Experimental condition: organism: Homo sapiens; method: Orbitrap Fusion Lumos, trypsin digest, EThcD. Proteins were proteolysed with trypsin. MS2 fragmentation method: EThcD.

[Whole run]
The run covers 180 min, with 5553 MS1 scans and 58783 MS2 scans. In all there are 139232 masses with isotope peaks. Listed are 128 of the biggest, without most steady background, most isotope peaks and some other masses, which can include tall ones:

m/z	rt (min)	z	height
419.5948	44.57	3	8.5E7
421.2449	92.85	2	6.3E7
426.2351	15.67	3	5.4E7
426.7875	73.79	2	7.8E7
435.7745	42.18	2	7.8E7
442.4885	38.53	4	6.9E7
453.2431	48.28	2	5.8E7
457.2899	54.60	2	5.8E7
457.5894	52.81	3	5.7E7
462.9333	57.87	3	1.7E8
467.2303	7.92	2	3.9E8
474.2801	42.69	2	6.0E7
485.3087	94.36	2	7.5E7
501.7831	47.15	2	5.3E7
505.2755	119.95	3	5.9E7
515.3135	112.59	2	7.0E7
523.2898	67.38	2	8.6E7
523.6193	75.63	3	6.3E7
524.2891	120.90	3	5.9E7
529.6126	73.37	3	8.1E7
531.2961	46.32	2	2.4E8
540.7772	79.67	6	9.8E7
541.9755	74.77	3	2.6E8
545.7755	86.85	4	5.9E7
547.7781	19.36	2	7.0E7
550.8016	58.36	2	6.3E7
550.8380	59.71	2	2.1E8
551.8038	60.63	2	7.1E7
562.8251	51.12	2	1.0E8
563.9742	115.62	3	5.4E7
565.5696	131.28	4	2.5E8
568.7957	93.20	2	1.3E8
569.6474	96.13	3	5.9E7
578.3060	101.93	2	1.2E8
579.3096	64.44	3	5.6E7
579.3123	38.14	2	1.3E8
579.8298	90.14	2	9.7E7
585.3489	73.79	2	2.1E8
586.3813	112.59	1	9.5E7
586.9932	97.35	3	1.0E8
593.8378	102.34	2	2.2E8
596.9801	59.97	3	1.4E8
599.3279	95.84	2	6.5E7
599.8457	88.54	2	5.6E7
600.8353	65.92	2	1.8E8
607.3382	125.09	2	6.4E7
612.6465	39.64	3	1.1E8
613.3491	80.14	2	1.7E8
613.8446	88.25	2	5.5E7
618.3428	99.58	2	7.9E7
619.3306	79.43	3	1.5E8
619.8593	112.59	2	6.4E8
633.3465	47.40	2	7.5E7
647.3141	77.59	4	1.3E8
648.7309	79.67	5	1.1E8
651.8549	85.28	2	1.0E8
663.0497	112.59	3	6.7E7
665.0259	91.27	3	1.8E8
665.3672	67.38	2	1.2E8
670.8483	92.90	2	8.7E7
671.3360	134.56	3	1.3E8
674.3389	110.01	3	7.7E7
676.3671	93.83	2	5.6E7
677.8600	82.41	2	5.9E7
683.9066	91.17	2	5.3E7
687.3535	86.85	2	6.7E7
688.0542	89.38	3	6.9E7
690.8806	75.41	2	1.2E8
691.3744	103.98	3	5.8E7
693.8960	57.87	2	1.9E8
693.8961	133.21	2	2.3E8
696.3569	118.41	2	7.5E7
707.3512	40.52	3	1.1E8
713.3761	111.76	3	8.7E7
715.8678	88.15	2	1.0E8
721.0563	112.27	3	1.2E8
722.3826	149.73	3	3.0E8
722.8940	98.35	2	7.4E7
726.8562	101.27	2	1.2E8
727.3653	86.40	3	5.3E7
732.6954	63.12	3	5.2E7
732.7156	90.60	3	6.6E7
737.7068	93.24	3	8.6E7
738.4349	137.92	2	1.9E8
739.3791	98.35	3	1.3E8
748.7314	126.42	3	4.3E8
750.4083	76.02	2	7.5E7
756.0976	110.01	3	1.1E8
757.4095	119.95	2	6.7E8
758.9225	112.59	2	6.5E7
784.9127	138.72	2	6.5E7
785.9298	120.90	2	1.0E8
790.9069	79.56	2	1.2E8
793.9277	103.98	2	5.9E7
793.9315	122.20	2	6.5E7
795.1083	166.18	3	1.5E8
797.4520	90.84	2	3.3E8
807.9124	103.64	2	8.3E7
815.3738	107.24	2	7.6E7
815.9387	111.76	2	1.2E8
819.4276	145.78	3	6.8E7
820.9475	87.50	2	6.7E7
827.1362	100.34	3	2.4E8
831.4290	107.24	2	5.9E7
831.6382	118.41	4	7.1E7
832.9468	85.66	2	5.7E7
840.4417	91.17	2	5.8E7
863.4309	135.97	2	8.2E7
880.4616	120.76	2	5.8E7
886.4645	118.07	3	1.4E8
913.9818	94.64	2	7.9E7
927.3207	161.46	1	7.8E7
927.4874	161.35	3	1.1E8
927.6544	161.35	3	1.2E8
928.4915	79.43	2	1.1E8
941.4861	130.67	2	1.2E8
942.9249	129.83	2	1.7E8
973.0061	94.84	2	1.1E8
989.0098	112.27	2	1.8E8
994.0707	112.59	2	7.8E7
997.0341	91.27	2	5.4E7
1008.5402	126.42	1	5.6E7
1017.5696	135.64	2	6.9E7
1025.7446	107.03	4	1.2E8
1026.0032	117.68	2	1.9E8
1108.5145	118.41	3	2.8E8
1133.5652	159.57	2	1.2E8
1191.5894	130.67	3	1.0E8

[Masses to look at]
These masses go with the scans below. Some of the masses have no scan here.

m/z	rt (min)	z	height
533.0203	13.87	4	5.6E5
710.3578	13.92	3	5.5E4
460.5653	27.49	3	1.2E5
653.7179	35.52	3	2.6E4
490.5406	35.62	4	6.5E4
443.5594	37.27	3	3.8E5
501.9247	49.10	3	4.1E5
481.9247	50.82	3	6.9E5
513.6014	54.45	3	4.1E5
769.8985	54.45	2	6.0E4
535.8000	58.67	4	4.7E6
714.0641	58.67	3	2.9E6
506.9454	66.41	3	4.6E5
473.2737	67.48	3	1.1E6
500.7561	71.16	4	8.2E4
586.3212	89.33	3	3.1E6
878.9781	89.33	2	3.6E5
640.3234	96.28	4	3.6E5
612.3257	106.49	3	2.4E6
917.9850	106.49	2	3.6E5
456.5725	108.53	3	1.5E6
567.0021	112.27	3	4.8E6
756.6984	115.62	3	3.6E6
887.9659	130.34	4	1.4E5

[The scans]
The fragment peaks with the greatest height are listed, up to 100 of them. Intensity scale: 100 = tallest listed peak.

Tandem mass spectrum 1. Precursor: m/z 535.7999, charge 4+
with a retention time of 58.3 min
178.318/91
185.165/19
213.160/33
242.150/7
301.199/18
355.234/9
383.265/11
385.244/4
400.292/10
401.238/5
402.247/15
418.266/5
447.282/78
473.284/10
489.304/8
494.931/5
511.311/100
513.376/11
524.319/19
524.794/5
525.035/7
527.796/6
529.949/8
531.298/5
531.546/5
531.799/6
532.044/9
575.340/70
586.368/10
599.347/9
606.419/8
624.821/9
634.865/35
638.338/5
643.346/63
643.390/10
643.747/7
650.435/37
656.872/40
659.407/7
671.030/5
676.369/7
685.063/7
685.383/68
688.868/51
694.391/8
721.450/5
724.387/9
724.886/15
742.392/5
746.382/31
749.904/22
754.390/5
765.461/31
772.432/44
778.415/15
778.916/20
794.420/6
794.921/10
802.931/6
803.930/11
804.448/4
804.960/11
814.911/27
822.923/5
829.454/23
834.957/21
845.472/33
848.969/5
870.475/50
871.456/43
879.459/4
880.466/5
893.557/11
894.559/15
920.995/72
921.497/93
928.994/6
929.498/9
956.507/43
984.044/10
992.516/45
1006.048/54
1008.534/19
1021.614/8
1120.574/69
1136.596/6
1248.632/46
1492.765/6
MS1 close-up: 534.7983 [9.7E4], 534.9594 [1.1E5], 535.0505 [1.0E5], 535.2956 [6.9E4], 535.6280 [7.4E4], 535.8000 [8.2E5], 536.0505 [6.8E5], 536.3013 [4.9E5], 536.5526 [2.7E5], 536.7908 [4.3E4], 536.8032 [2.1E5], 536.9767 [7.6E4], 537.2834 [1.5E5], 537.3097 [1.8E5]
Peaks accounted for: y4 418.266 | y5 +A 489.304 | y7 +GI 659.407 | y9 +GE 845.472 | y10 +Y 1008.534 | y11 +Q 1136.596 | y14^2+ +DKQ 754.390 | y15^2+ +H 822.923 | y16^2+ +L 879.459 | y17^2+ +V 928.994 | y18^3+ +A 643.346 | y19^3+ +V 676.369 | z3 +AVK 301.199 | z4 +T 402.247 | z5 +A 473.284 | z6 +I 586.368 | z7 +G 643.390 | z8 +E 772.432 | z9 +G 829.454 | z10 +Y 992.516 | z11 +Q 1120.574 | z12 +Q 1248.632 | z12^2+ 624.821 | z13^2+ +K 688.868 | z14^2+ +D 746.382 | z15^2+ +H 814.911 | z16^2+ +L 871.456 | b2 +IV 213.160 | b4 +AV 383.265 | c4 400.292 | c5 +L 513.376 | c6 +H 650.435 | c7 +D 765.461 | c8 +K 893.557 | c8^2+ 447.282 | c9 +Q 1021.614 | c9^2+ 511.311 | c10^2+ +Q 575.340 | c11^2+ +Y 656.872 | c12^2+ +G 685.383 | c13^2+ +E 749.904 | c14^2+ +G 778.415 | c15^2+ +I 834.957 | c16^2+ +A 870.475 | c17^2+ +T 920.995 | c19^2+ +AV 1006.048 | c19^3+ 671.030 | y4-NH3 401.238 | z14+H 1492.765 | a2 185.165 | parent-H2O^4+ 531.298 | parent-NH3^4+ 531.546 | int. GIA 242.150 | parent-NH3^4+ isotope 531.799 | parent-NH3^4+ 2nd isotope 532.044 | c14^2+ isotope 778.916 | c17^2+ isotope 921.497 | y17^2+ isotope 929.498
Assignment: IVAVLHDKQQYGEGIATAVK
ID confidence: 0.99
Next best: none in contention

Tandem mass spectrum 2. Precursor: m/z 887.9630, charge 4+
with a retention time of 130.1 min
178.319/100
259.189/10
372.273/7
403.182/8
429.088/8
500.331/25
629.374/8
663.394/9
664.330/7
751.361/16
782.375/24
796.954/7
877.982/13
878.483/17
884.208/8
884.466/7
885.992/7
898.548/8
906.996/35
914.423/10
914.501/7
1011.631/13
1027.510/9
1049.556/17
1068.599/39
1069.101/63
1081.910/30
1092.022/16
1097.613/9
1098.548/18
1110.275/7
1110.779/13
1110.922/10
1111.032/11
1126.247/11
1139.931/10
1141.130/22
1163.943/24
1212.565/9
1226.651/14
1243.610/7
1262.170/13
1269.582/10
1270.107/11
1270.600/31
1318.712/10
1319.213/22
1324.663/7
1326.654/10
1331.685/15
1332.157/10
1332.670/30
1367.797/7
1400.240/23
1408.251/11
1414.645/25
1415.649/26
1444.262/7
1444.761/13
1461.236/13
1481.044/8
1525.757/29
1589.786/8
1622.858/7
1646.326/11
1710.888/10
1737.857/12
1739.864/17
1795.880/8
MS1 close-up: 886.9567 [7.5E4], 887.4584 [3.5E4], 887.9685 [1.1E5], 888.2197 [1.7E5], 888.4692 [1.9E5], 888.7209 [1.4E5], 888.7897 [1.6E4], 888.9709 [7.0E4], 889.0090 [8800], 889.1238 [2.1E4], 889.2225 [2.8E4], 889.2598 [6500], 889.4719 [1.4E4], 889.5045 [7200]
Peaks accounted for: y15^2+ 885.992 | y16^2+ +G 914.501 | y26^2+ 1408.251 | y29^3+ +PFS 1049.556 | z2 +KK 259.189 | z3 +L 372.273 | z4 +Q 500.331 | z5 +E 629.374 | z8 +AVV 898.548 | z9 +L 1011.631 | z12 +DIQ 1367.797 | z15^2+ +YSH 877.982 | z19^2+ 1068.599 | z23^2+ 1226.651 | z24^2+ +A 1262.170 | z25^2+ +I 1318.712 | z26^2+ +Y 1400.240 | z30^3+ 1081.910 | z31^3+ +S 1110.922 | z32^3+ +S 1139.931 | b4 403.182 | c6 664.330 | c7 +S 751.361 | c8 +Y 914.423 | c9 +I 1027.510 | c10 +A 1098.548 | c12 +DG 1270.600 | c14 +SG 1414.645 | c18 1795.880 | c21^2+ +YSH 1092.022 | c24^2+ +DIQ 1270.107 | c25^2+ +L 1326.654 | c28^2+ +AVV 1461.236 | c29^2+ +E 1525.757 | c30^2+ +Q 1589.786 | c31^2+ +L 1646.326 | c11-H 1212.565 | c12-H 1269.582 | c17-H 1737.857 | z15^2+ isotope 878.483 | z19^2+ isotope 1069.101 | z25^2+ isotope 1319.213 | c14 isotope 1415.649
Assignment: DSSIPFSYIADGSGKPVGYSHDIQLAVVEQLKK
ID confidence: 0.99
Next best: none in contention

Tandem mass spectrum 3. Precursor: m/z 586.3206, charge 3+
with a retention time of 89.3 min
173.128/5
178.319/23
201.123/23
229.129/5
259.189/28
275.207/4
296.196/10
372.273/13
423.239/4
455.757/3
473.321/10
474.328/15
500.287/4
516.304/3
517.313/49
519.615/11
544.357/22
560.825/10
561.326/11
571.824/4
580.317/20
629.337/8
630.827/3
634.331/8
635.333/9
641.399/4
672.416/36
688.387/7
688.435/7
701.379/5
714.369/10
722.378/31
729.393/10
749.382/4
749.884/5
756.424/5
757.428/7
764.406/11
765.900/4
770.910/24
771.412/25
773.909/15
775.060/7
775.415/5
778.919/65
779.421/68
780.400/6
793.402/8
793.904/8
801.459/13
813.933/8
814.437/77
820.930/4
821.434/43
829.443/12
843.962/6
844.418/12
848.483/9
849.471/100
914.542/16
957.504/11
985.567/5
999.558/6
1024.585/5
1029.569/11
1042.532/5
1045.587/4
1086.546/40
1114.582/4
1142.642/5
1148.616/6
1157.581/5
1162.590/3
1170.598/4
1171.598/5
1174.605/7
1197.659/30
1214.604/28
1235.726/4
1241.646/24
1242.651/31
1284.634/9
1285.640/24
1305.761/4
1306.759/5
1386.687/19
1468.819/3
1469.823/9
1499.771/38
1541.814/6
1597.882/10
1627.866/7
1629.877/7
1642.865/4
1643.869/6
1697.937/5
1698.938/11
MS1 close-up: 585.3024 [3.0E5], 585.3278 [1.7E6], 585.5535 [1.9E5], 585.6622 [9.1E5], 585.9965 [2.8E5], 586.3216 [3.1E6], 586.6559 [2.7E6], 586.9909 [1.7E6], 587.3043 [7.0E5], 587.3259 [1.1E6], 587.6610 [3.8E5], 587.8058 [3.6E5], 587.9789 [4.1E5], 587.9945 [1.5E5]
Peaks accounted for: y2 +KK 275.207 | y6 688.435 | y9 +DLE 1045.587 | y10 +P 1142.642 | y10^2+ 571.824 | y11^2+ +D 629.337 | y12^2+ +W 722.378 | y13^2+ +L 778.919 | y13^3+ 519.615 | y14^2+ +T 829.443 | z2 +KK 259.189 | z3 +I 372.273 | z4 +T 473.321 | z5 +A 544.357 | z6 +Q 672.416 | z7 +E 801.459 | z8 +L 914.542 | z9 +D 1029.569 | z11 +DP 1241.646 | z12^2+ +W 714.369 | z13^2+ +L 770.910 | z14^2+ +T 821.434 | b2 +VT 201.123 | b4 +LW 500.287 | c4 517.313 | c6 +DP 729.393 | c7 +D 844.418 | c8 +L 957.504 | c9 +E 1086.546 | c10 +Q 1214.604 | c11 +A 1285.640 | c12 +T 1386.687 | c13 +I 1499.771 | c14 +K 1627.866 | c14^2+ 814.437 | y14-NH3^2+ 820.930 | z4+H 474.328 | z11+H 1242.651 | z13+H 1541.814 | z14+H 1642.865 | b3-H2O 296.196 | c4-H 516.304 | c11-H 1284.634 | a2 173.128 | parent-H2O^3+ 580.317 | z13^2+ isotope 771.412 | y13^2+ isotope 779.421 | z14+H isotope 1643.869
Assignment: VTLWDPDLEQATIKK
ID confidence: 0.99
Next best: none in contention

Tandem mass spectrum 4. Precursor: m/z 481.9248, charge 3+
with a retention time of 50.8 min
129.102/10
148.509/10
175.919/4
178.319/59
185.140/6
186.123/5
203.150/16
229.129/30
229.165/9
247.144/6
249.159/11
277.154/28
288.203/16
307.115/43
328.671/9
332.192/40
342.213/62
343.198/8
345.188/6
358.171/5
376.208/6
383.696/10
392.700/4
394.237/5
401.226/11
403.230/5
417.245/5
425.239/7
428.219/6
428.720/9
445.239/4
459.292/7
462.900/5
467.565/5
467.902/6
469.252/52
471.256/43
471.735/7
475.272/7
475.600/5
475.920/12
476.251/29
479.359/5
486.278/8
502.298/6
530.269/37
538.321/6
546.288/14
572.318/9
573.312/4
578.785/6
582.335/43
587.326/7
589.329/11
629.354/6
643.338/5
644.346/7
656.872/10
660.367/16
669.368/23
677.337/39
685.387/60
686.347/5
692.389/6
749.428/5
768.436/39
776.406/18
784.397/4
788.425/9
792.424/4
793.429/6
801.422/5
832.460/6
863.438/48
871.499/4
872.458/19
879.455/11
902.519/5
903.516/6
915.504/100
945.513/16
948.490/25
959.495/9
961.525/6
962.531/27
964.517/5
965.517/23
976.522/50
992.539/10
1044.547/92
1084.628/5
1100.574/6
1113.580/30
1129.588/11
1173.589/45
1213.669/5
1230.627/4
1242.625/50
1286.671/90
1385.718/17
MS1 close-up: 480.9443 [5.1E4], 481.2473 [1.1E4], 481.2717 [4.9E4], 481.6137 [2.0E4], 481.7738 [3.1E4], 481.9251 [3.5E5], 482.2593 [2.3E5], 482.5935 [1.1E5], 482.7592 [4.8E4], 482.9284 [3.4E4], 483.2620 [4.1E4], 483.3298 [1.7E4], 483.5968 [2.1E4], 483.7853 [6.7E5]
Peaks accounted for: y2 +LR 288.203 | y3 +E 417.245 | y4 +E 546.288 | y6 +VF 792.424 | y7 +S 879.455 | y8 +L 992.539 | z3 +ELR 401.226 | z4 +E 530.269 | z5 +F 677.337 | z6 +V 776.406 | z7 +S 863.438 | z8 +L 976.522 | z9 +H 1113.580 | z10 +E 1242.625 | b2 +KG 186.123 | b7^2+ 376.208 | b10^2+ +FEE 578.785 | c2 +KG 203.150 | c3 +E 332.192 | c4 +H 469.252 | c5 +L 582.335 | c6 +S 669.368 | c7 +V 768.436 | c8 +F 915.504 | c9 +E 1044.547 | c10 +E 1173.589 | c11 +L 1286.671 | parent-H2O^3+ 475.920 | parent-NH3^3+ 476.251 | int. VF 247.144
Assignment: KGEHLSVFEELR
ID confidence: 0.99
Next best: none in contention

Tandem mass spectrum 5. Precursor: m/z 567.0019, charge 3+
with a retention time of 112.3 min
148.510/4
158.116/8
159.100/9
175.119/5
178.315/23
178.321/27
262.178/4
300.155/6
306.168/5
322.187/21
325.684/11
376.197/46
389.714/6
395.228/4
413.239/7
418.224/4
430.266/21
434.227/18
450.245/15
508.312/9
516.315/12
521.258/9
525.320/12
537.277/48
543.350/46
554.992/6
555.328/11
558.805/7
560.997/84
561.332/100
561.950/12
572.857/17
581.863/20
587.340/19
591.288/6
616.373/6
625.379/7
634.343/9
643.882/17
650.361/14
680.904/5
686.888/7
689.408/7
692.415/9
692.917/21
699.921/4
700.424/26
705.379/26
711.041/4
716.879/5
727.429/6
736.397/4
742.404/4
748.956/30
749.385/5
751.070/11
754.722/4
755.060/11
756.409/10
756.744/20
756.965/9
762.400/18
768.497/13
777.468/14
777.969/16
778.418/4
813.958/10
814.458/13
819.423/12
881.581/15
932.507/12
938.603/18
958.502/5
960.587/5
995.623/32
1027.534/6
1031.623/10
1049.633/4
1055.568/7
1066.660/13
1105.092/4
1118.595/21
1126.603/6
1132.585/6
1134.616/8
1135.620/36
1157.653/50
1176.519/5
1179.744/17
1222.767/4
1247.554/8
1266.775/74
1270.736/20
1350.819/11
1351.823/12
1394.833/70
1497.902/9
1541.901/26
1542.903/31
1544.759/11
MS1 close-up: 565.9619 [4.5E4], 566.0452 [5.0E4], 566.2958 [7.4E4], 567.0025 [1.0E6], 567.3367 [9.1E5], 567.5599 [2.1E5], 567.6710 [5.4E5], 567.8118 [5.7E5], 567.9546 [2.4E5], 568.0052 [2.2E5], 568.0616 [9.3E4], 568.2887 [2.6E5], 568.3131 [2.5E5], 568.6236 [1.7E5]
Peaks accounted for: y1 +R 175.119 | y2 +F 322.187 | y3 +Q 450.245 | y4 +S 537.277 | y5 +L 650.361 | y5^2+ 325.684 | y7 +GA 778.418 | y7^2+ 389.714 | y8^2+ +G 418.224 | y11^2+ +KPL 587.340 | y12^2+ +L 643.882 | y13^2+ +L 700.424 | y14^2+ +L 756.965 | z1 +R 159.100 | z2 +F 306.168 | z3 +Q 434.227 | z4 +S 521.258 | z5 +L 634.343 | z6 +A 705.379 | z7 +G 762.400 | z8 +G 819.423 | z9 +L 932.507 | z11 +KP 1157.653 | z12 +L 1270.736 | z13^2+ +L 692.415 | z14^2+ +L 748.956 | z15^2+ +G 777.468 | b3 +EGL 300.155 | b4 +L 413.239 | b11 1049.633 | b11^2+ 525.320 | b12^2+ +L 581.863 | b13^2+ +S 625.379 | b14^2+ +Q 689.408 | c4 430.266 | c5 +L 543.350 | c7 +KP 768.497 | c8 +L 881.581 | c9 +G 938.603 | c10 +G 995.623 | c11 +A 1066.660 | c12 +L 1179.744 | c13 +S 1266.775 | c14 +Q 1394.833 | c15 +F 1541.901 | b4-H2O 395.228 | b5-H2O 508.312 | b10-H2O 960.587 | b11-H2O 1031.623 | b11-H2O^2+ 516.315 | b12-H2O^2+ 572.857 | b13-H2O^2+ 616.373 | parent-H2O^3+ 560.997 | parent-H2O^3+ isotope 561.332 | z15^2+ isotope 777.969 | c15 isotope 1542.903
Assignment: EGLLLKPLGGALSQFR
ID confidence: 0.99
Next best: none in contention

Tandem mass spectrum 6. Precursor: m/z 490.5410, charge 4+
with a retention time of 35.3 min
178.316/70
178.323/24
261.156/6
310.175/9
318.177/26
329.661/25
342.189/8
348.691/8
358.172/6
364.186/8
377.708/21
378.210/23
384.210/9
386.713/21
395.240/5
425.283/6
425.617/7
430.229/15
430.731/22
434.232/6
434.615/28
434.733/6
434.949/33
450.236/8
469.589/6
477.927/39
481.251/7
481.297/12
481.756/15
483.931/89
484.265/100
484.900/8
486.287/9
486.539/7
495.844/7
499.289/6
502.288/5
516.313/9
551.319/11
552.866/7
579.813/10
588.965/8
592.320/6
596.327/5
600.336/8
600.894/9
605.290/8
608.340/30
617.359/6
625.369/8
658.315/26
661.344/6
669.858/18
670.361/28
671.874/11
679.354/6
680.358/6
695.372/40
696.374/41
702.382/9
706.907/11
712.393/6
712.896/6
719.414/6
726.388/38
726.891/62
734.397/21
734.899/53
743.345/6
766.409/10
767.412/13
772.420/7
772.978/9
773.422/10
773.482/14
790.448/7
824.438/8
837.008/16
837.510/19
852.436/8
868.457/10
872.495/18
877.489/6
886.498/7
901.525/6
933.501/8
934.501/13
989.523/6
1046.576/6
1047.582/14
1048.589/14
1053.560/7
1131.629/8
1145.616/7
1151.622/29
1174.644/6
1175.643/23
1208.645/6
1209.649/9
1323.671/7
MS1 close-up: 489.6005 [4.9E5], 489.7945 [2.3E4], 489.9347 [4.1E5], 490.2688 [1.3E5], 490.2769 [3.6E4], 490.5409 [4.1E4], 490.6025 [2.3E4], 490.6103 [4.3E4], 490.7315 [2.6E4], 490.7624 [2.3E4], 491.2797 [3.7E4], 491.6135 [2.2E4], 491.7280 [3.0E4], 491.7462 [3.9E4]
Peaks accounted for: y5 658.315 | y5^2+ 329.661 | z6 743.345 | z15^2+ 872.495 | b4 425.283 | b11^2+ 600.894 | b12^3+ +T 434.615 | c9^2+ 495.844 | c10^2+ +N 552.866 | c14^2+ 772.978 | c15^2+ +Q 837.008 | c16^2+ +E 901.525 | y12-NH3^2+ 695.372 | parent-NH3^4+ 486.287 | b12^3+ isotope 434.949 | parent-NH3^4+ isotope 486.539 | c14^2+ isotope 773.482 | c15^2+ isotope 837.510
Assignment: AKKPKPPILNLTPEQER
ID confidence: 0.90
Next best: none in contention
Probable second peptide in the scan: KDGVVTTASGLQYK, 3+, precursor 489.60. Ions: y2 310.175 | b5 499.289 | y4 551.319 | b6 600.336 | y5 608.340 | y7 766.409 | b8 772.420

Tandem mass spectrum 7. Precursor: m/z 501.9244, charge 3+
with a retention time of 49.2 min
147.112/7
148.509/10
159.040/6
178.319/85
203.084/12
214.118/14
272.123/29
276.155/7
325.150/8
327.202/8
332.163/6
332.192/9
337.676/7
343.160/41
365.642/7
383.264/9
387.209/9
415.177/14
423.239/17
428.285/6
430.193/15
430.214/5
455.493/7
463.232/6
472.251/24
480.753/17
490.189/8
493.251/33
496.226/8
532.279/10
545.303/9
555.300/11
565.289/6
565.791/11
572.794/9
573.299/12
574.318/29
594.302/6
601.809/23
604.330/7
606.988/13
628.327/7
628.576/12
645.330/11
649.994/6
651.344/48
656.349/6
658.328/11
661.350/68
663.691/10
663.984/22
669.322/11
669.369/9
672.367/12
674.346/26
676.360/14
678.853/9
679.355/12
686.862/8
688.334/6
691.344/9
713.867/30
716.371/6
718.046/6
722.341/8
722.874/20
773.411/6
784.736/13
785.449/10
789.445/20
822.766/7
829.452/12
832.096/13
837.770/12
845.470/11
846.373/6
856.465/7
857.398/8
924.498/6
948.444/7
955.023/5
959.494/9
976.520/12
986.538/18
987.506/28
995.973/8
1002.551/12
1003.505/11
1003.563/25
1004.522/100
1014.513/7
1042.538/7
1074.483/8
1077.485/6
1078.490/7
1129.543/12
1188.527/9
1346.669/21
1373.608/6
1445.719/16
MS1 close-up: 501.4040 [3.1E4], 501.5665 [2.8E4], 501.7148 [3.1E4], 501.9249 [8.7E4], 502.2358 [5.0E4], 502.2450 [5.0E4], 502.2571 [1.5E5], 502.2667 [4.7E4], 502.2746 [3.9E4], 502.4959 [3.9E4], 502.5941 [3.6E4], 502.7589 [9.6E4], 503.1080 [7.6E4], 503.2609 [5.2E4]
Peaks accounted for: y10^2+ 573.299 | y11^2+ +G 601.809 | y12^2+ +V 651.344 | y13^2+ +A 686.862 | z3 +LRR 428.285 | z9 1042.538 | z10^2+ +S 565.289 | z13^2+ +AVG 678.853 | b2 +MA 203.084 | c5 463.232 | c7 +EV 691.344 | c10 +DAA 948.444 | c11 +E 1077.485 | c13 +LR 1346.669 | z13^2+ isotope 679.355 | c11 isotope 1078.490
Assignment: MAVGSEVDAAELRR
ID confidence: 0.90
Next best: none in contention
Probable second peptide in the scan: ADNGDAWVEVNGQK, 3+, precursor 501.57. Ions: y1 147.112 | y3 332.192 | y5 545.303 | y6 674.346 | y7 773.411 | y8 959.494

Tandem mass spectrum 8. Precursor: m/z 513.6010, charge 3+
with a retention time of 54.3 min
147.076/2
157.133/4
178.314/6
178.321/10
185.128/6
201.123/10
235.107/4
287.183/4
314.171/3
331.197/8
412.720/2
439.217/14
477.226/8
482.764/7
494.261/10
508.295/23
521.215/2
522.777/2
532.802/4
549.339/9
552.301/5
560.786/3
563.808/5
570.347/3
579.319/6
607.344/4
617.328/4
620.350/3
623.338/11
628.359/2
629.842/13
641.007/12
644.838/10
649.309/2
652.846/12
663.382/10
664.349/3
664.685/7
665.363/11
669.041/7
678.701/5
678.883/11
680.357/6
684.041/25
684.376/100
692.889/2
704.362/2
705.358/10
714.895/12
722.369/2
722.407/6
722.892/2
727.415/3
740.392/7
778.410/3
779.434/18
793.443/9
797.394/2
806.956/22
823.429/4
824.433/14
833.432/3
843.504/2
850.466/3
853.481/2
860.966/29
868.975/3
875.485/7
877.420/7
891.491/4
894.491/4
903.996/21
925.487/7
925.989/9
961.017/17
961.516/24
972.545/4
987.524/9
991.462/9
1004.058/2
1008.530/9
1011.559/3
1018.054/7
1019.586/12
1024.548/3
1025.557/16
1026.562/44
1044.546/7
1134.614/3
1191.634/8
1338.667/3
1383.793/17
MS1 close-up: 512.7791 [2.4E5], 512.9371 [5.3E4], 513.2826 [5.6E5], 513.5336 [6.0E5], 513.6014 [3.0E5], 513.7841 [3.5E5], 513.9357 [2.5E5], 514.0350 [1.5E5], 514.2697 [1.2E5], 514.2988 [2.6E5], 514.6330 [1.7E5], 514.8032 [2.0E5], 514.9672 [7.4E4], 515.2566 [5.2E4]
Peaks accounted for: y7 778.410 | y10^2+ +IND 560.786 | y11^2+ +I 617.328 | y12^2+ +A 652.846 | z5 521.215 | z6 +K 649.309 | z8 +DI 877.420 | z8^2+ 439.217 | z9 +N 991.462 | z12^2+ +AII 644.838 | z13^2+ +A 680.357 | b2 +YA 235.107 | c5 549.339 | c6 +N 663.382 | c8 +DI 891.491 | c9 +K 1019.586 | c10 +D 1134.614 | c11 +G 1191.634 | c12 +M(ox) 1338.667 | c13^2+ +A 705.358 | y2-NH3 201.123
Assignment: YAAIINDIKDGM(ox)AK
ID confidence: 0.99
Next best: none in contention

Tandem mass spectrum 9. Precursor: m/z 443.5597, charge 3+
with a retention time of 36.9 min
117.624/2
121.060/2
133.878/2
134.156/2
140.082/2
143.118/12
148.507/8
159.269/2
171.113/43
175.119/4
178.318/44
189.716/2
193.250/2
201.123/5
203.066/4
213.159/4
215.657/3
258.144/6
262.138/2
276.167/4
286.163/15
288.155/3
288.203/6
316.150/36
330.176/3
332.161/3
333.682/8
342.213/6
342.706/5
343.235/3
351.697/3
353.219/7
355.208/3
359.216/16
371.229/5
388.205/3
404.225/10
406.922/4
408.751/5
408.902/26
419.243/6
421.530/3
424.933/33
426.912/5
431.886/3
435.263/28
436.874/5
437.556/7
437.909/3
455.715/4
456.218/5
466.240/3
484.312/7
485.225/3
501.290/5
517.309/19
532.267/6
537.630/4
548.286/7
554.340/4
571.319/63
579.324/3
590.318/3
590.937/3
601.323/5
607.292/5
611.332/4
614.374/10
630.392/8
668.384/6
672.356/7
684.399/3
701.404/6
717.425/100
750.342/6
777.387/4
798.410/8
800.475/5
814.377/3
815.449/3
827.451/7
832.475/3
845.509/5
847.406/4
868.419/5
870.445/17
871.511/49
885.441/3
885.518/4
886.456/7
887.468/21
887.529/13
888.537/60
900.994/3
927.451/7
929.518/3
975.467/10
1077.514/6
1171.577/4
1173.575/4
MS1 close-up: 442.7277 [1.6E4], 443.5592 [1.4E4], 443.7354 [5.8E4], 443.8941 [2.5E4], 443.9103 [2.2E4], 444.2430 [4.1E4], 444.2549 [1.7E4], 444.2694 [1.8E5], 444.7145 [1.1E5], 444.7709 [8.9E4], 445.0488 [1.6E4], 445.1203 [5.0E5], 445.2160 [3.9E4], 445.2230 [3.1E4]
Peaks accounted for: y1 +R 175.119 | y2 +I 288.203 | y3 +M 419.243 | y4 +E 548.286 | y5^2+ +D 332.161 | y6 +S 750.342 | z4 532.267 | z7 +LSD 847.406 | z8 +Q 975.467 | z10^2+ +HT 607.292 | b4 466.240 | b5 +L 579.324 | b6^2+ +S 333.682 | b8^2+ +DE 455.715 | c3 +VHT 355.208 | c7 798.410 | c8 +E 927.451 | c10 +MI 1171.577 | parent-H2O^3+ 437.556 | b8^2+ isotope 456.218
Assignment: VHTQLSDEMIR
ID confidence: 0.90
Next best: none in contention

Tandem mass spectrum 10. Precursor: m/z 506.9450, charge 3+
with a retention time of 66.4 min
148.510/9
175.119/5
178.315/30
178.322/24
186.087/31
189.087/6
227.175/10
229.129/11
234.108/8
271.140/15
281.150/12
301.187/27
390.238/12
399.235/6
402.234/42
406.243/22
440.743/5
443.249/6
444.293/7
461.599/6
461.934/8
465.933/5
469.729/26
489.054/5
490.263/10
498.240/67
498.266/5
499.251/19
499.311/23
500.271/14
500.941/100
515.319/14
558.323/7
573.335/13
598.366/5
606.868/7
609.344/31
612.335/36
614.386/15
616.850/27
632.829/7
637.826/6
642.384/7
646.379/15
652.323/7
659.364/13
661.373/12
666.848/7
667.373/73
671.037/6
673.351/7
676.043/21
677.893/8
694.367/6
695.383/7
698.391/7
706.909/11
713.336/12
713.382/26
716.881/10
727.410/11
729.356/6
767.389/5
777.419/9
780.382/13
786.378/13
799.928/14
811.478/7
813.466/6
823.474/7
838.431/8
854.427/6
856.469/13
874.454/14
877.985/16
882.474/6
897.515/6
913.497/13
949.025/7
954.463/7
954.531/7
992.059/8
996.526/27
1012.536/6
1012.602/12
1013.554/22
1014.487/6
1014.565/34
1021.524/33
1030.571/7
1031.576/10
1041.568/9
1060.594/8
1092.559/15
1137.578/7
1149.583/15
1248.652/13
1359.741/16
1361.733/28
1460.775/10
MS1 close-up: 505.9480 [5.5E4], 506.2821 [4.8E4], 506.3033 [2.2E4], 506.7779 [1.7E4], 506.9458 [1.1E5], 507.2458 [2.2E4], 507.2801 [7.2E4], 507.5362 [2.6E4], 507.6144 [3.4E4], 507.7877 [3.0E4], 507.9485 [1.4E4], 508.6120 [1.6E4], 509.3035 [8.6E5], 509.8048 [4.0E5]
Peaks accounted for: y1 +R 175.119 | y4 +GVL 444.293 | y10^2+ 573.335 | y11^2+ +S 616.850 | y12^2+ +T 667.373 | z5 499.311 | z6 +F 646.379 | z7 +M 777.419 | z9 +RP 1030.571 | z12^2+ +TSV 659.364 | b2 +NA 186.087 | c5 490.263 | c8 +RPM 874.454 | c9 +F 1021.524 | c10 +A 1092.559 | c11 +G 1149.583 | c12 +V 1248.652 | c13 +L 1361.733 | z9+H 1031.576 | parent-H2O^3+ 500.941
Assignment: NATSVRPMFAGVLR
ID confidence: 0.99
Next best: none in contention

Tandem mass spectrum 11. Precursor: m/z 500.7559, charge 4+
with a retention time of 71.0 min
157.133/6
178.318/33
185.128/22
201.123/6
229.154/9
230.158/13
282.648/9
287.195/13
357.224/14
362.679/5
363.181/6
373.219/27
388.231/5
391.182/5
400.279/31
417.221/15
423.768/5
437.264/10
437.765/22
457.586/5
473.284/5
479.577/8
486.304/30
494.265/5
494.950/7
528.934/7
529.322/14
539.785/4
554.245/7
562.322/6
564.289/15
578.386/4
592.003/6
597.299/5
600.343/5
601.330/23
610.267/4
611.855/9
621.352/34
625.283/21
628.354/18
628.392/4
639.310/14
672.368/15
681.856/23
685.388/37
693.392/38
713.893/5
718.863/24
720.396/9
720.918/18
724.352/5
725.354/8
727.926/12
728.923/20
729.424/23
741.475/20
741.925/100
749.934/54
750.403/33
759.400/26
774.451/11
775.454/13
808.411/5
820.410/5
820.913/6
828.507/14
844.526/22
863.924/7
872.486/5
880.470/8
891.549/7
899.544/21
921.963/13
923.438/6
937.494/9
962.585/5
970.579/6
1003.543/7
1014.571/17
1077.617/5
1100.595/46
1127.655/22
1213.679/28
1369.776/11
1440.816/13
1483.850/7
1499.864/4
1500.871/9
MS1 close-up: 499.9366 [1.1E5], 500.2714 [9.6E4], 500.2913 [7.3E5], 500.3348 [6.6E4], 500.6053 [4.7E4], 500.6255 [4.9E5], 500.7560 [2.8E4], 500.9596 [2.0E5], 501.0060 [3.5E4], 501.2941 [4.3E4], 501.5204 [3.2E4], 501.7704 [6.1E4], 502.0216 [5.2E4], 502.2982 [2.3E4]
Peaks accounted for: y4 417.221 | y5 +F 564.289 | y5^2+ 282.648 | z12^2+ 681.856 | z14^2+ +NY 820.410 | z15^2+ +S 863.924 | b12^2+ 718.863 | b12^3+ 479.577 | b14^2+ +FG 820.913 | c5 639.310 | c9^2+ 539.785 | c10^2+ +D 597.299 | c16^2+ 921.963
Assignment: KESNYRPVSDFLFGANR
ID confidence: 0.90
Next best: none in contention
Probable second peptide in the scan: LLHPVDVVADYEK, 3+, precursor 499.94. Ions: y4 554.245 | y5 625.283 | y6 724.352 | b7 774.451

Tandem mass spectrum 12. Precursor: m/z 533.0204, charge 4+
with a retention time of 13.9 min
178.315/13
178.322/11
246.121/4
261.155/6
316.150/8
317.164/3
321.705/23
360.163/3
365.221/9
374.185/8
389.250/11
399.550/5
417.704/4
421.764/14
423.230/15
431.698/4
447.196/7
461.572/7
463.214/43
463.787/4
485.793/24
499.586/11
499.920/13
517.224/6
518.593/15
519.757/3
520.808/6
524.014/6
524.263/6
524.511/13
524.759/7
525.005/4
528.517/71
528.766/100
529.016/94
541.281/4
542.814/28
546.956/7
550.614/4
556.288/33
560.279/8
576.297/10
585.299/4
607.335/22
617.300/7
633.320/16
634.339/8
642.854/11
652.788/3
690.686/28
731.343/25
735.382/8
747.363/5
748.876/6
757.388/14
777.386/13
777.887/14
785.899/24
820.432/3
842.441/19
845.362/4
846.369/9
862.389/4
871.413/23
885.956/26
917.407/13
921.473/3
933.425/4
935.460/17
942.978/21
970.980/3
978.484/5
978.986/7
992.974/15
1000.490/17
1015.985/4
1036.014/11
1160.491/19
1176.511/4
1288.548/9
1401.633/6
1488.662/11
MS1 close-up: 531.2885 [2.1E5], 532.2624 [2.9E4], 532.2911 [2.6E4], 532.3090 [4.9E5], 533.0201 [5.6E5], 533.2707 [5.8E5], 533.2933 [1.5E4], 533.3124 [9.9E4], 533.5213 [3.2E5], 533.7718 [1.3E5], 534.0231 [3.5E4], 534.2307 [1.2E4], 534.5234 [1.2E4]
Peaks accounted for: y4 463.214 | y5 +L 576.297 | y6 +G 633.320 | y6^2+ 317.164 | y7 +N 747.363 | y7^2+ 374.185 | y8 +D 862.389 | y8^2+ 431.698 | y9 +A 933.425 | y11 +NE 1176.511 | y12^2+ +Q 652.788 | z2 +DK 246.121 | z3 +N 360.163 | z4 +S 447.196 | z5 +L 560.279 | z6 +G 617.300 | z7 +N 731.343 | z8 +D 846.369 | z9 +A 917.407 | z11 +NE 1160.491 | z12 +Q 1288.548 | z13 +I 1401.633 | z14 +S 1488.662 | z16^2+ +RP 871.413 | z17^2+ +K 935.460 | z18^2+ +D 992.974 | b10^3+ 399.550 | b11^2+ +A 634.339 | b11^3+ 423.230 | b12^3+ +D 461.572 | b13^2+ +N 748.876 | b13^3+ 499.586 | b14^2+ +G 777.386 | b14^3+ 518.593 | b15^3+ +L 556.288 | b16^3+ +S 585.299 | c2 +KD 261.155 | c3 +K 389.250 | c5^2+ +RP 321.705 | c6^2+ +S 365.221 | c7^2+ +I 421.764 | c8^2+ +Q 485.793 | c9^2+ +N 542.814 | c10^2+ +E 607.335 | c11^2+ +A 642.854 | c13^2+ +DN 757.388 | c14^2+ +G 785.899 | c15^2+ +L 842.441 | c16^2+ +S 885.956 | c17^2+ +N 942.978 | c18^2+ +D 1000.490 | y8-NH3 845.362 | parent-H2O^4+ 528.517 | parent-NH3^4+ 528.766 | b13^3+ isotope 499.920 | parent-NH3^4+ isotope 529.016 | b14^2+ isotope 777.887
Assignment: KDKRPSIQNEADNGLSNDK
ID confidence: 0.99
Next best: none in contention

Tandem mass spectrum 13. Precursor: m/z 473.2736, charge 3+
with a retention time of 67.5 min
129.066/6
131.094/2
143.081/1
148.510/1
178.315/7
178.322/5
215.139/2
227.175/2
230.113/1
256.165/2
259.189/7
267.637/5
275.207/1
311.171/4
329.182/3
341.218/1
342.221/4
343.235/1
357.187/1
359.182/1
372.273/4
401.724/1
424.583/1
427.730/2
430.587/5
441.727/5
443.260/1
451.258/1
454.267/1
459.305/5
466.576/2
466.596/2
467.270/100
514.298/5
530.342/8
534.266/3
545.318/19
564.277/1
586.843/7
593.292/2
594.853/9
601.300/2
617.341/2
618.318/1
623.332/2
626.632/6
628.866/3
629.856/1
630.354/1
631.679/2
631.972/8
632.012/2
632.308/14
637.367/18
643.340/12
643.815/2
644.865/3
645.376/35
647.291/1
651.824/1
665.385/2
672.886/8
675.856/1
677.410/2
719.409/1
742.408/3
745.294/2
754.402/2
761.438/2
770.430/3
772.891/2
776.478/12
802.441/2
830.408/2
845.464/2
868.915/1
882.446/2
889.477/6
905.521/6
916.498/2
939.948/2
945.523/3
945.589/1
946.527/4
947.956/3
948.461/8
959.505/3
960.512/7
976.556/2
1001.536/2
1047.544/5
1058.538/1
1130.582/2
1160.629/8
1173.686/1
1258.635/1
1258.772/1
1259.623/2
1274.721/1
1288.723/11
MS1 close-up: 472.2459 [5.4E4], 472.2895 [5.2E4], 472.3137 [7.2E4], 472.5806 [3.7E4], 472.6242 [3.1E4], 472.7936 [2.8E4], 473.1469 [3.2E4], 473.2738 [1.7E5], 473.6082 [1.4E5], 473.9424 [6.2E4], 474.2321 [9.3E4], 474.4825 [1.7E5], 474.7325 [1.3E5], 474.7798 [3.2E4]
Peaks accounted for: y2 +KK 275.207 | y10^2+ 545.318 | y11^2+ +V 594.853 | y12^2+ +T 645.376 | y12^3+ 430.587 | y13^3+ +A 454.267 | z1 +K 131.094 | z2 +K 259.189 | z3 +I 372.273 | z4 +S 459.305 | z5 +A 530.342 | z6 +F 677.410 | z7 +V 776.478 | z8 +E 905.521 | z9 +A 976.556 | z11^2+ +VP 586.843 | z12^2+ +T 637.367 | z13^2+ +A 672.886 | b2 +GA 129.066 | b3 +T 230.113 | b4 +V 329.182 | c5 443.260 | c6 +A 514.298 | c7 +E 643.340 | c8 +V 742.408 | c9 +F 889.477 | c10 +A 960.512 | c11 +S 1047.544 | c12 +I 1160.629 | c13 +K 1288.723 | c13^2+ 644.865 | z11+H 1173.686 | b4-H2O 311.171 | c10-H 959.505 | parent-H2O^3+ 467.270
Assignment: GATVPAEVFASIKK
ID confidence: 0.99
Next best: none in contention

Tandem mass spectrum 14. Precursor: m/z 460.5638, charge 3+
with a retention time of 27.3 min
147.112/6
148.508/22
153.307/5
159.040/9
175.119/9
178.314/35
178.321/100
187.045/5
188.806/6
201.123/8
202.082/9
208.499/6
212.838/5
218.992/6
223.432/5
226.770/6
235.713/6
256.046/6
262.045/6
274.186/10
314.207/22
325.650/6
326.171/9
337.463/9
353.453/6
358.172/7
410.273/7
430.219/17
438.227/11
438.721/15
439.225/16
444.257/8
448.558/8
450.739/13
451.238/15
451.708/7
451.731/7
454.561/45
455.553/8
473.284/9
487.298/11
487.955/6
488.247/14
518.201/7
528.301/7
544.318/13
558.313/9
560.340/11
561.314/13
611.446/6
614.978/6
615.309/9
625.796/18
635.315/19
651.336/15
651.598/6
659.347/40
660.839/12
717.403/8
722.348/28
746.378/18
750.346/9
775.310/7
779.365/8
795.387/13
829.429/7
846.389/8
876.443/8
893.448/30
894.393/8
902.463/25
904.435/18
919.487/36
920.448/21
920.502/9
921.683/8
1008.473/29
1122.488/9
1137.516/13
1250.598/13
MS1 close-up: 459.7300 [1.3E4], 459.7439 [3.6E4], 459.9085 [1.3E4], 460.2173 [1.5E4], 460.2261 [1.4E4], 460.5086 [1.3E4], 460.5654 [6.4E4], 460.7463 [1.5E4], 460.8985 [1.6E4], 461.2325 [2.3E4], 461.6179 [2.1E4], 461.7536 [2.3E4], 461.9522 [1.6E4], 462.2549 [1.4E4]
Peaks accounted for: y1 +K 147.112 | y5 651.336 | y5^2+ 326.171 | y7 +GS 795.387 | z4 488.247 | z5 +F 635.315 | z6 +S 722.348 | z7 +G 779.365 | z8 +D 894.393 | z10 +NN 1122.488 | c4 487.298 | c6 +DG 659.347 | c7 +S 746.378 | c8 +F 893.448 | c9 +D 1008.473 | c10 +E 1137.516 | c11 +L 1250.598 | parent-H2O^3+ 454.561
Assignment: LKNNDGSFDELK
ID confidence: 0.75
Next best: LKNNDGSFDEIK - 0.25
I/L variants: identical fragment masses.

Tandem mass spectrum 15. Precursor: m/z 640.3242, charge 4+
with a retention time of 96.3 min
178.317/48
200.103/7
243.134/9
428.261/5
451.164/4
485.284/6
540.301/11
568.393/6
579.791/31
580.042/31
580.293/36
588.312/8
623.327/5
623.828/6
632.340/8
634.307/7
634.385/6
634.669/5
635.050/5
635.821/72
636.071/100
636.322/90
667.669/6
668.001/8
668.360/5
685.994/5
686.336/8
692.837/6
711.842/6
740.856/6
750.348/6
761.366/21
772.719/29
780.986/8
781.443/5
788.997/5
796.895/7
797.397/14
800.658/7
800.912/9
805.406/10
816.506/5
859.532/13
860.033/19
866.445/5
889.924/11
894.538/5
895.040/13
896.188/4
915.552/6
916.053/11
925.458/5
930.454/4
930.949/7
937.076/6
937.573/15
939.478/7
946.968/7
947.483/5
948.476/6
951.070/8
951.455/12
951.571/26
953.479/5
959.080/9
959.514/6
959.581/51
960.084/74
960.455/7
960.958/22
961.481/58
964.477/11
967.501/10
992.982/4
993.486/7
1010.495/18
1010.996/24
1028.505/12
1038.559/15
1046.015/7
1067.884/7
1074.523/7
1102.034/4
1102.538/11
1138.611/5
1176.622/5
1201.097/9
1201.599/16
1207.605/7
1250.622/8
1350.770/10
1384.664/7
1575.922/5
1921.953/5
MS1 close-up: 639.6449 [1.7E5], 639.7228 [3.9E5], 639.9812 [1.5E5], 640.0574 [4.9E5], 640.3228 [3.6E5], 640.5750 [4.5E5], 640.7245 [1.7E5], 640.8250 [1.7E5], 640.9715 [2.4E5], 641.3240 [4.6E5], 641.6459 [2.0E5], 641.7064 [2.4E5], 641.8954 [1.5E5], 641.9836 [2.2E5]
Peaks accounted for: y4 428.261 | y5 +G 485.284 | y19^3+ 667.669 | y22^3+ +PFA 772.719 | y22^4+ 579.791 | z6 540.301 | z7 +Q 668.360 | z8 +L 781.443 | z10 +AW 1038.559 | z11^2+ +H 588.312 | z13^2+ +SC(cam) 711.842 | z18^2+ 964.477 | z19^2+ +G 992.982 | z20^2+ +A 1028.505 | z21^2+ +F 1102.034 | b2 +EL 243.134 | b12 1207.605 | c6 632.340 | c8 +HP 866.445 | c9 +T 967.501 | c13 1384.664 | c13^2+ 692.837 | c14^2+ +H 761.366 | c16^2+ +AW 889.924 | c18^2+ +LQ 1010.495 | c19^2+ +A 1046.015 | c20^2+ +G 1074.523 | c23^2+ +GVP 1201.097 | z11+H 1176.622 | parent-H2O^4+ 635.821 | parent-NH3^4+ 636.071 | y22^4+ isotope 580.042 | y22^4+ 2nd isotope 580.293 | parent-NH3^4+ isotope 636.322 | y19^3+ isotope 668.001 | z19^2+ isotope 993.486 | c18^2+ isotope 1010.996 | c23^2+ isotope 1201.599
Assignment: ELPFAGHPTLGSC(cam)HAWLQAGGVPR
ID confidence: 0.99
Next best: none in contention

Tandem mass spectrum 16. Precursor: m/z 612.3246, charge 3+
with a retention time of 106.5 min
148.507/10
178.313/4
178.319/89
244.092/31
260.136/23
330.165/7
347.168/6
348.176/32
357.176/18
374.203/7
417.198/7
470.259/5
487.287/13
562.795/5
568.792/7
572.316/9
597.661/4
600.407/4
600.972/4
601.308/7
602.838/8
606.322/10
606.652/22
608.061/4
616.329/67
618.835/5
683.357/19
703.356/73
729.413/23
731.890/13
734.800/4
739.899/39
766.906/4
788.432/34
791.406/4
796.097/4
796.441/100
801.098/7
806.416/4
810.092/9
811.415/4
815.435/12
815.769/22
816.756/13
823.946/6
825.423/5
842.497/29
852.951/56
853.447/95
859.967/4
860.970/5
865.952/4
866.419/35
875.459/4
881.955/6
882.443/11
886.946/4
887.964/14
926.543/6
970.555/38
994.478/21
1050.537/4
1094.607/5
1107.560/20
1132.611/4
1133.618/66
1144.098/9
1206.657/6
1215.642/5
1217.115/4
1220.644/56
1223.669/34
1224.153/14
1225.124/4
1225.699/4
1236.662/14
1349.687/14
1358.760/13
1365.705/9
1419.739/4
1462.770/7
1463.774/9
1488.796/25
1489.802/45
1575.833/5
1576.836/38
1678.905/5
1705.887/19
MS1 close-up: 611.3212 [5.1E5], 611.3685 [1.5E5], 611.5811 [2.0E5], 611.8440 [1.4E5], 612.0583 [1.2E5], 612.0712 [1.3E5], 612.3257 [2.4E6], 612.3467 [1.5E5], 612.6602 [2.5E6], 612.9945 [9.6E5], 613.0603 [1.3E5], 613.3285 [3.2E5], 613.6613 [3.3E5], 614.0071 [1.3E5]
Peaks accounted for: y7 882.443 | y10 +LIQ 1236.662 | y10^2+ 618.835 | y11 +E 1365.705 | y11^2+ 683.357 | y12^2+ +L 739.899 | y13^2+ +L 796.441 | y14^2+ +E 860.970 | z2 +EK 260.136 | z3 +S 347.168 | z6 +KPM 703.356 | z7 +Y 866.419 | z8 +Q 994.478 | z9 +I 1107.560 | z10 +L 1220.644 | z11 +E 1349.687 | z12 +L 1462.770 | z12^2+ 731.890 | z13^2+ +L 788.432 | z14^2+ +E 852.951 | b2 +NE 244.092 | b3 +L 357.176 | b4 +L 470.259 | c3 +NEL 374.203 | c4 +L 487.287 | c5 +E 616.329 | c6 +L 729.413 | c7 +I 842.497 | c8 +Q 970.555 | c9 +Y 1133.618 | c11 +KP 1358.760 | c12 +M 1489.802 | c13 +S 1576.836 | c14 +E 1705.887 | c14^2+ 853.447 | z3+H 348.176 | z12+H 1463.774 | c9-H 1132.611 | c12-H 1488.796 | c13-H 1575.833 | parent-H2O^3+ 606.322 | parent-NH3^3+ 606.652
Assignment: NELLELIQYKPMSEK
ID confidence: 0.99
Next best: none in contention

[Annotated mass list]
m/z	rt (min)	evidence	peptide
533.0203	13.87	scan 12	KDKRPSIQNEADNGLSNDK
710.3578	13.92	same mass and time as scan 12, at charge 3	KDKRPSIQNEADNGLSNDK
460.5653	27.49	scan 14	LKNNDGSFDELK (I or L uncertain)
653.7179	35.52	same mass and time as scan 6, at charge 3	AKKPKPPILNLTPEQER
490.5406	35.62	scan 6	AKKPKPPILNLTPEQER
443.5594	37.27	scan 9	VHTQLSDEMIR
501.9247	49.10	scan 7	MAVGSEVDAAELRR
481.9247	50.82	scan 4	KGEHLSVFEELR
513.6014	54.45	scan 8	YAAIINDIKDGM(ox)AK
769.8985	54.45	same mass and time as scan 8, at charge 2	YAAIINDIKDGM(ox)AK
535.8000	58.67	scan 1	IVAVLHDKQQYGEGIATAVK
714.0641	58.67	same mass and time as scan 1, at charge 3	IVAVLHDKQQYGEGIATAVK
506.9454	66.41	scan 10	NATSVRPMFAGVLR
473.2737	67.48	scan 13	GATVPAEVFASIKK
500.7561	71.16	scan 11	KESNYRPVSDFLFGANR
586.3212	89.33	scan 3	VTLWDPDLEQATIKK
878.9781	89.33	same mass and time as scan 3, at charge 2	VTLWDPDLEQATIKK
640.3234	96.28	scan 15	ELPFAGHPTLGSC(cam)HAWLQAGGVPR
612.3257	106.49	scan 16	NELLELIQYKPMSEK
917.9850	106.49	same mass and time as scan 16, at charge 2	NELLELIQYKPMSEK
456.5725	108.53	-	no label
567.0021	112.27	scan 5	EGLLLKPLGGALSQFR
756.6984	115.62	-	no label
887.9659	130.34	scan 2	DSSIPFSYIADGSGKPVGYSHDIQLAVVEQLKK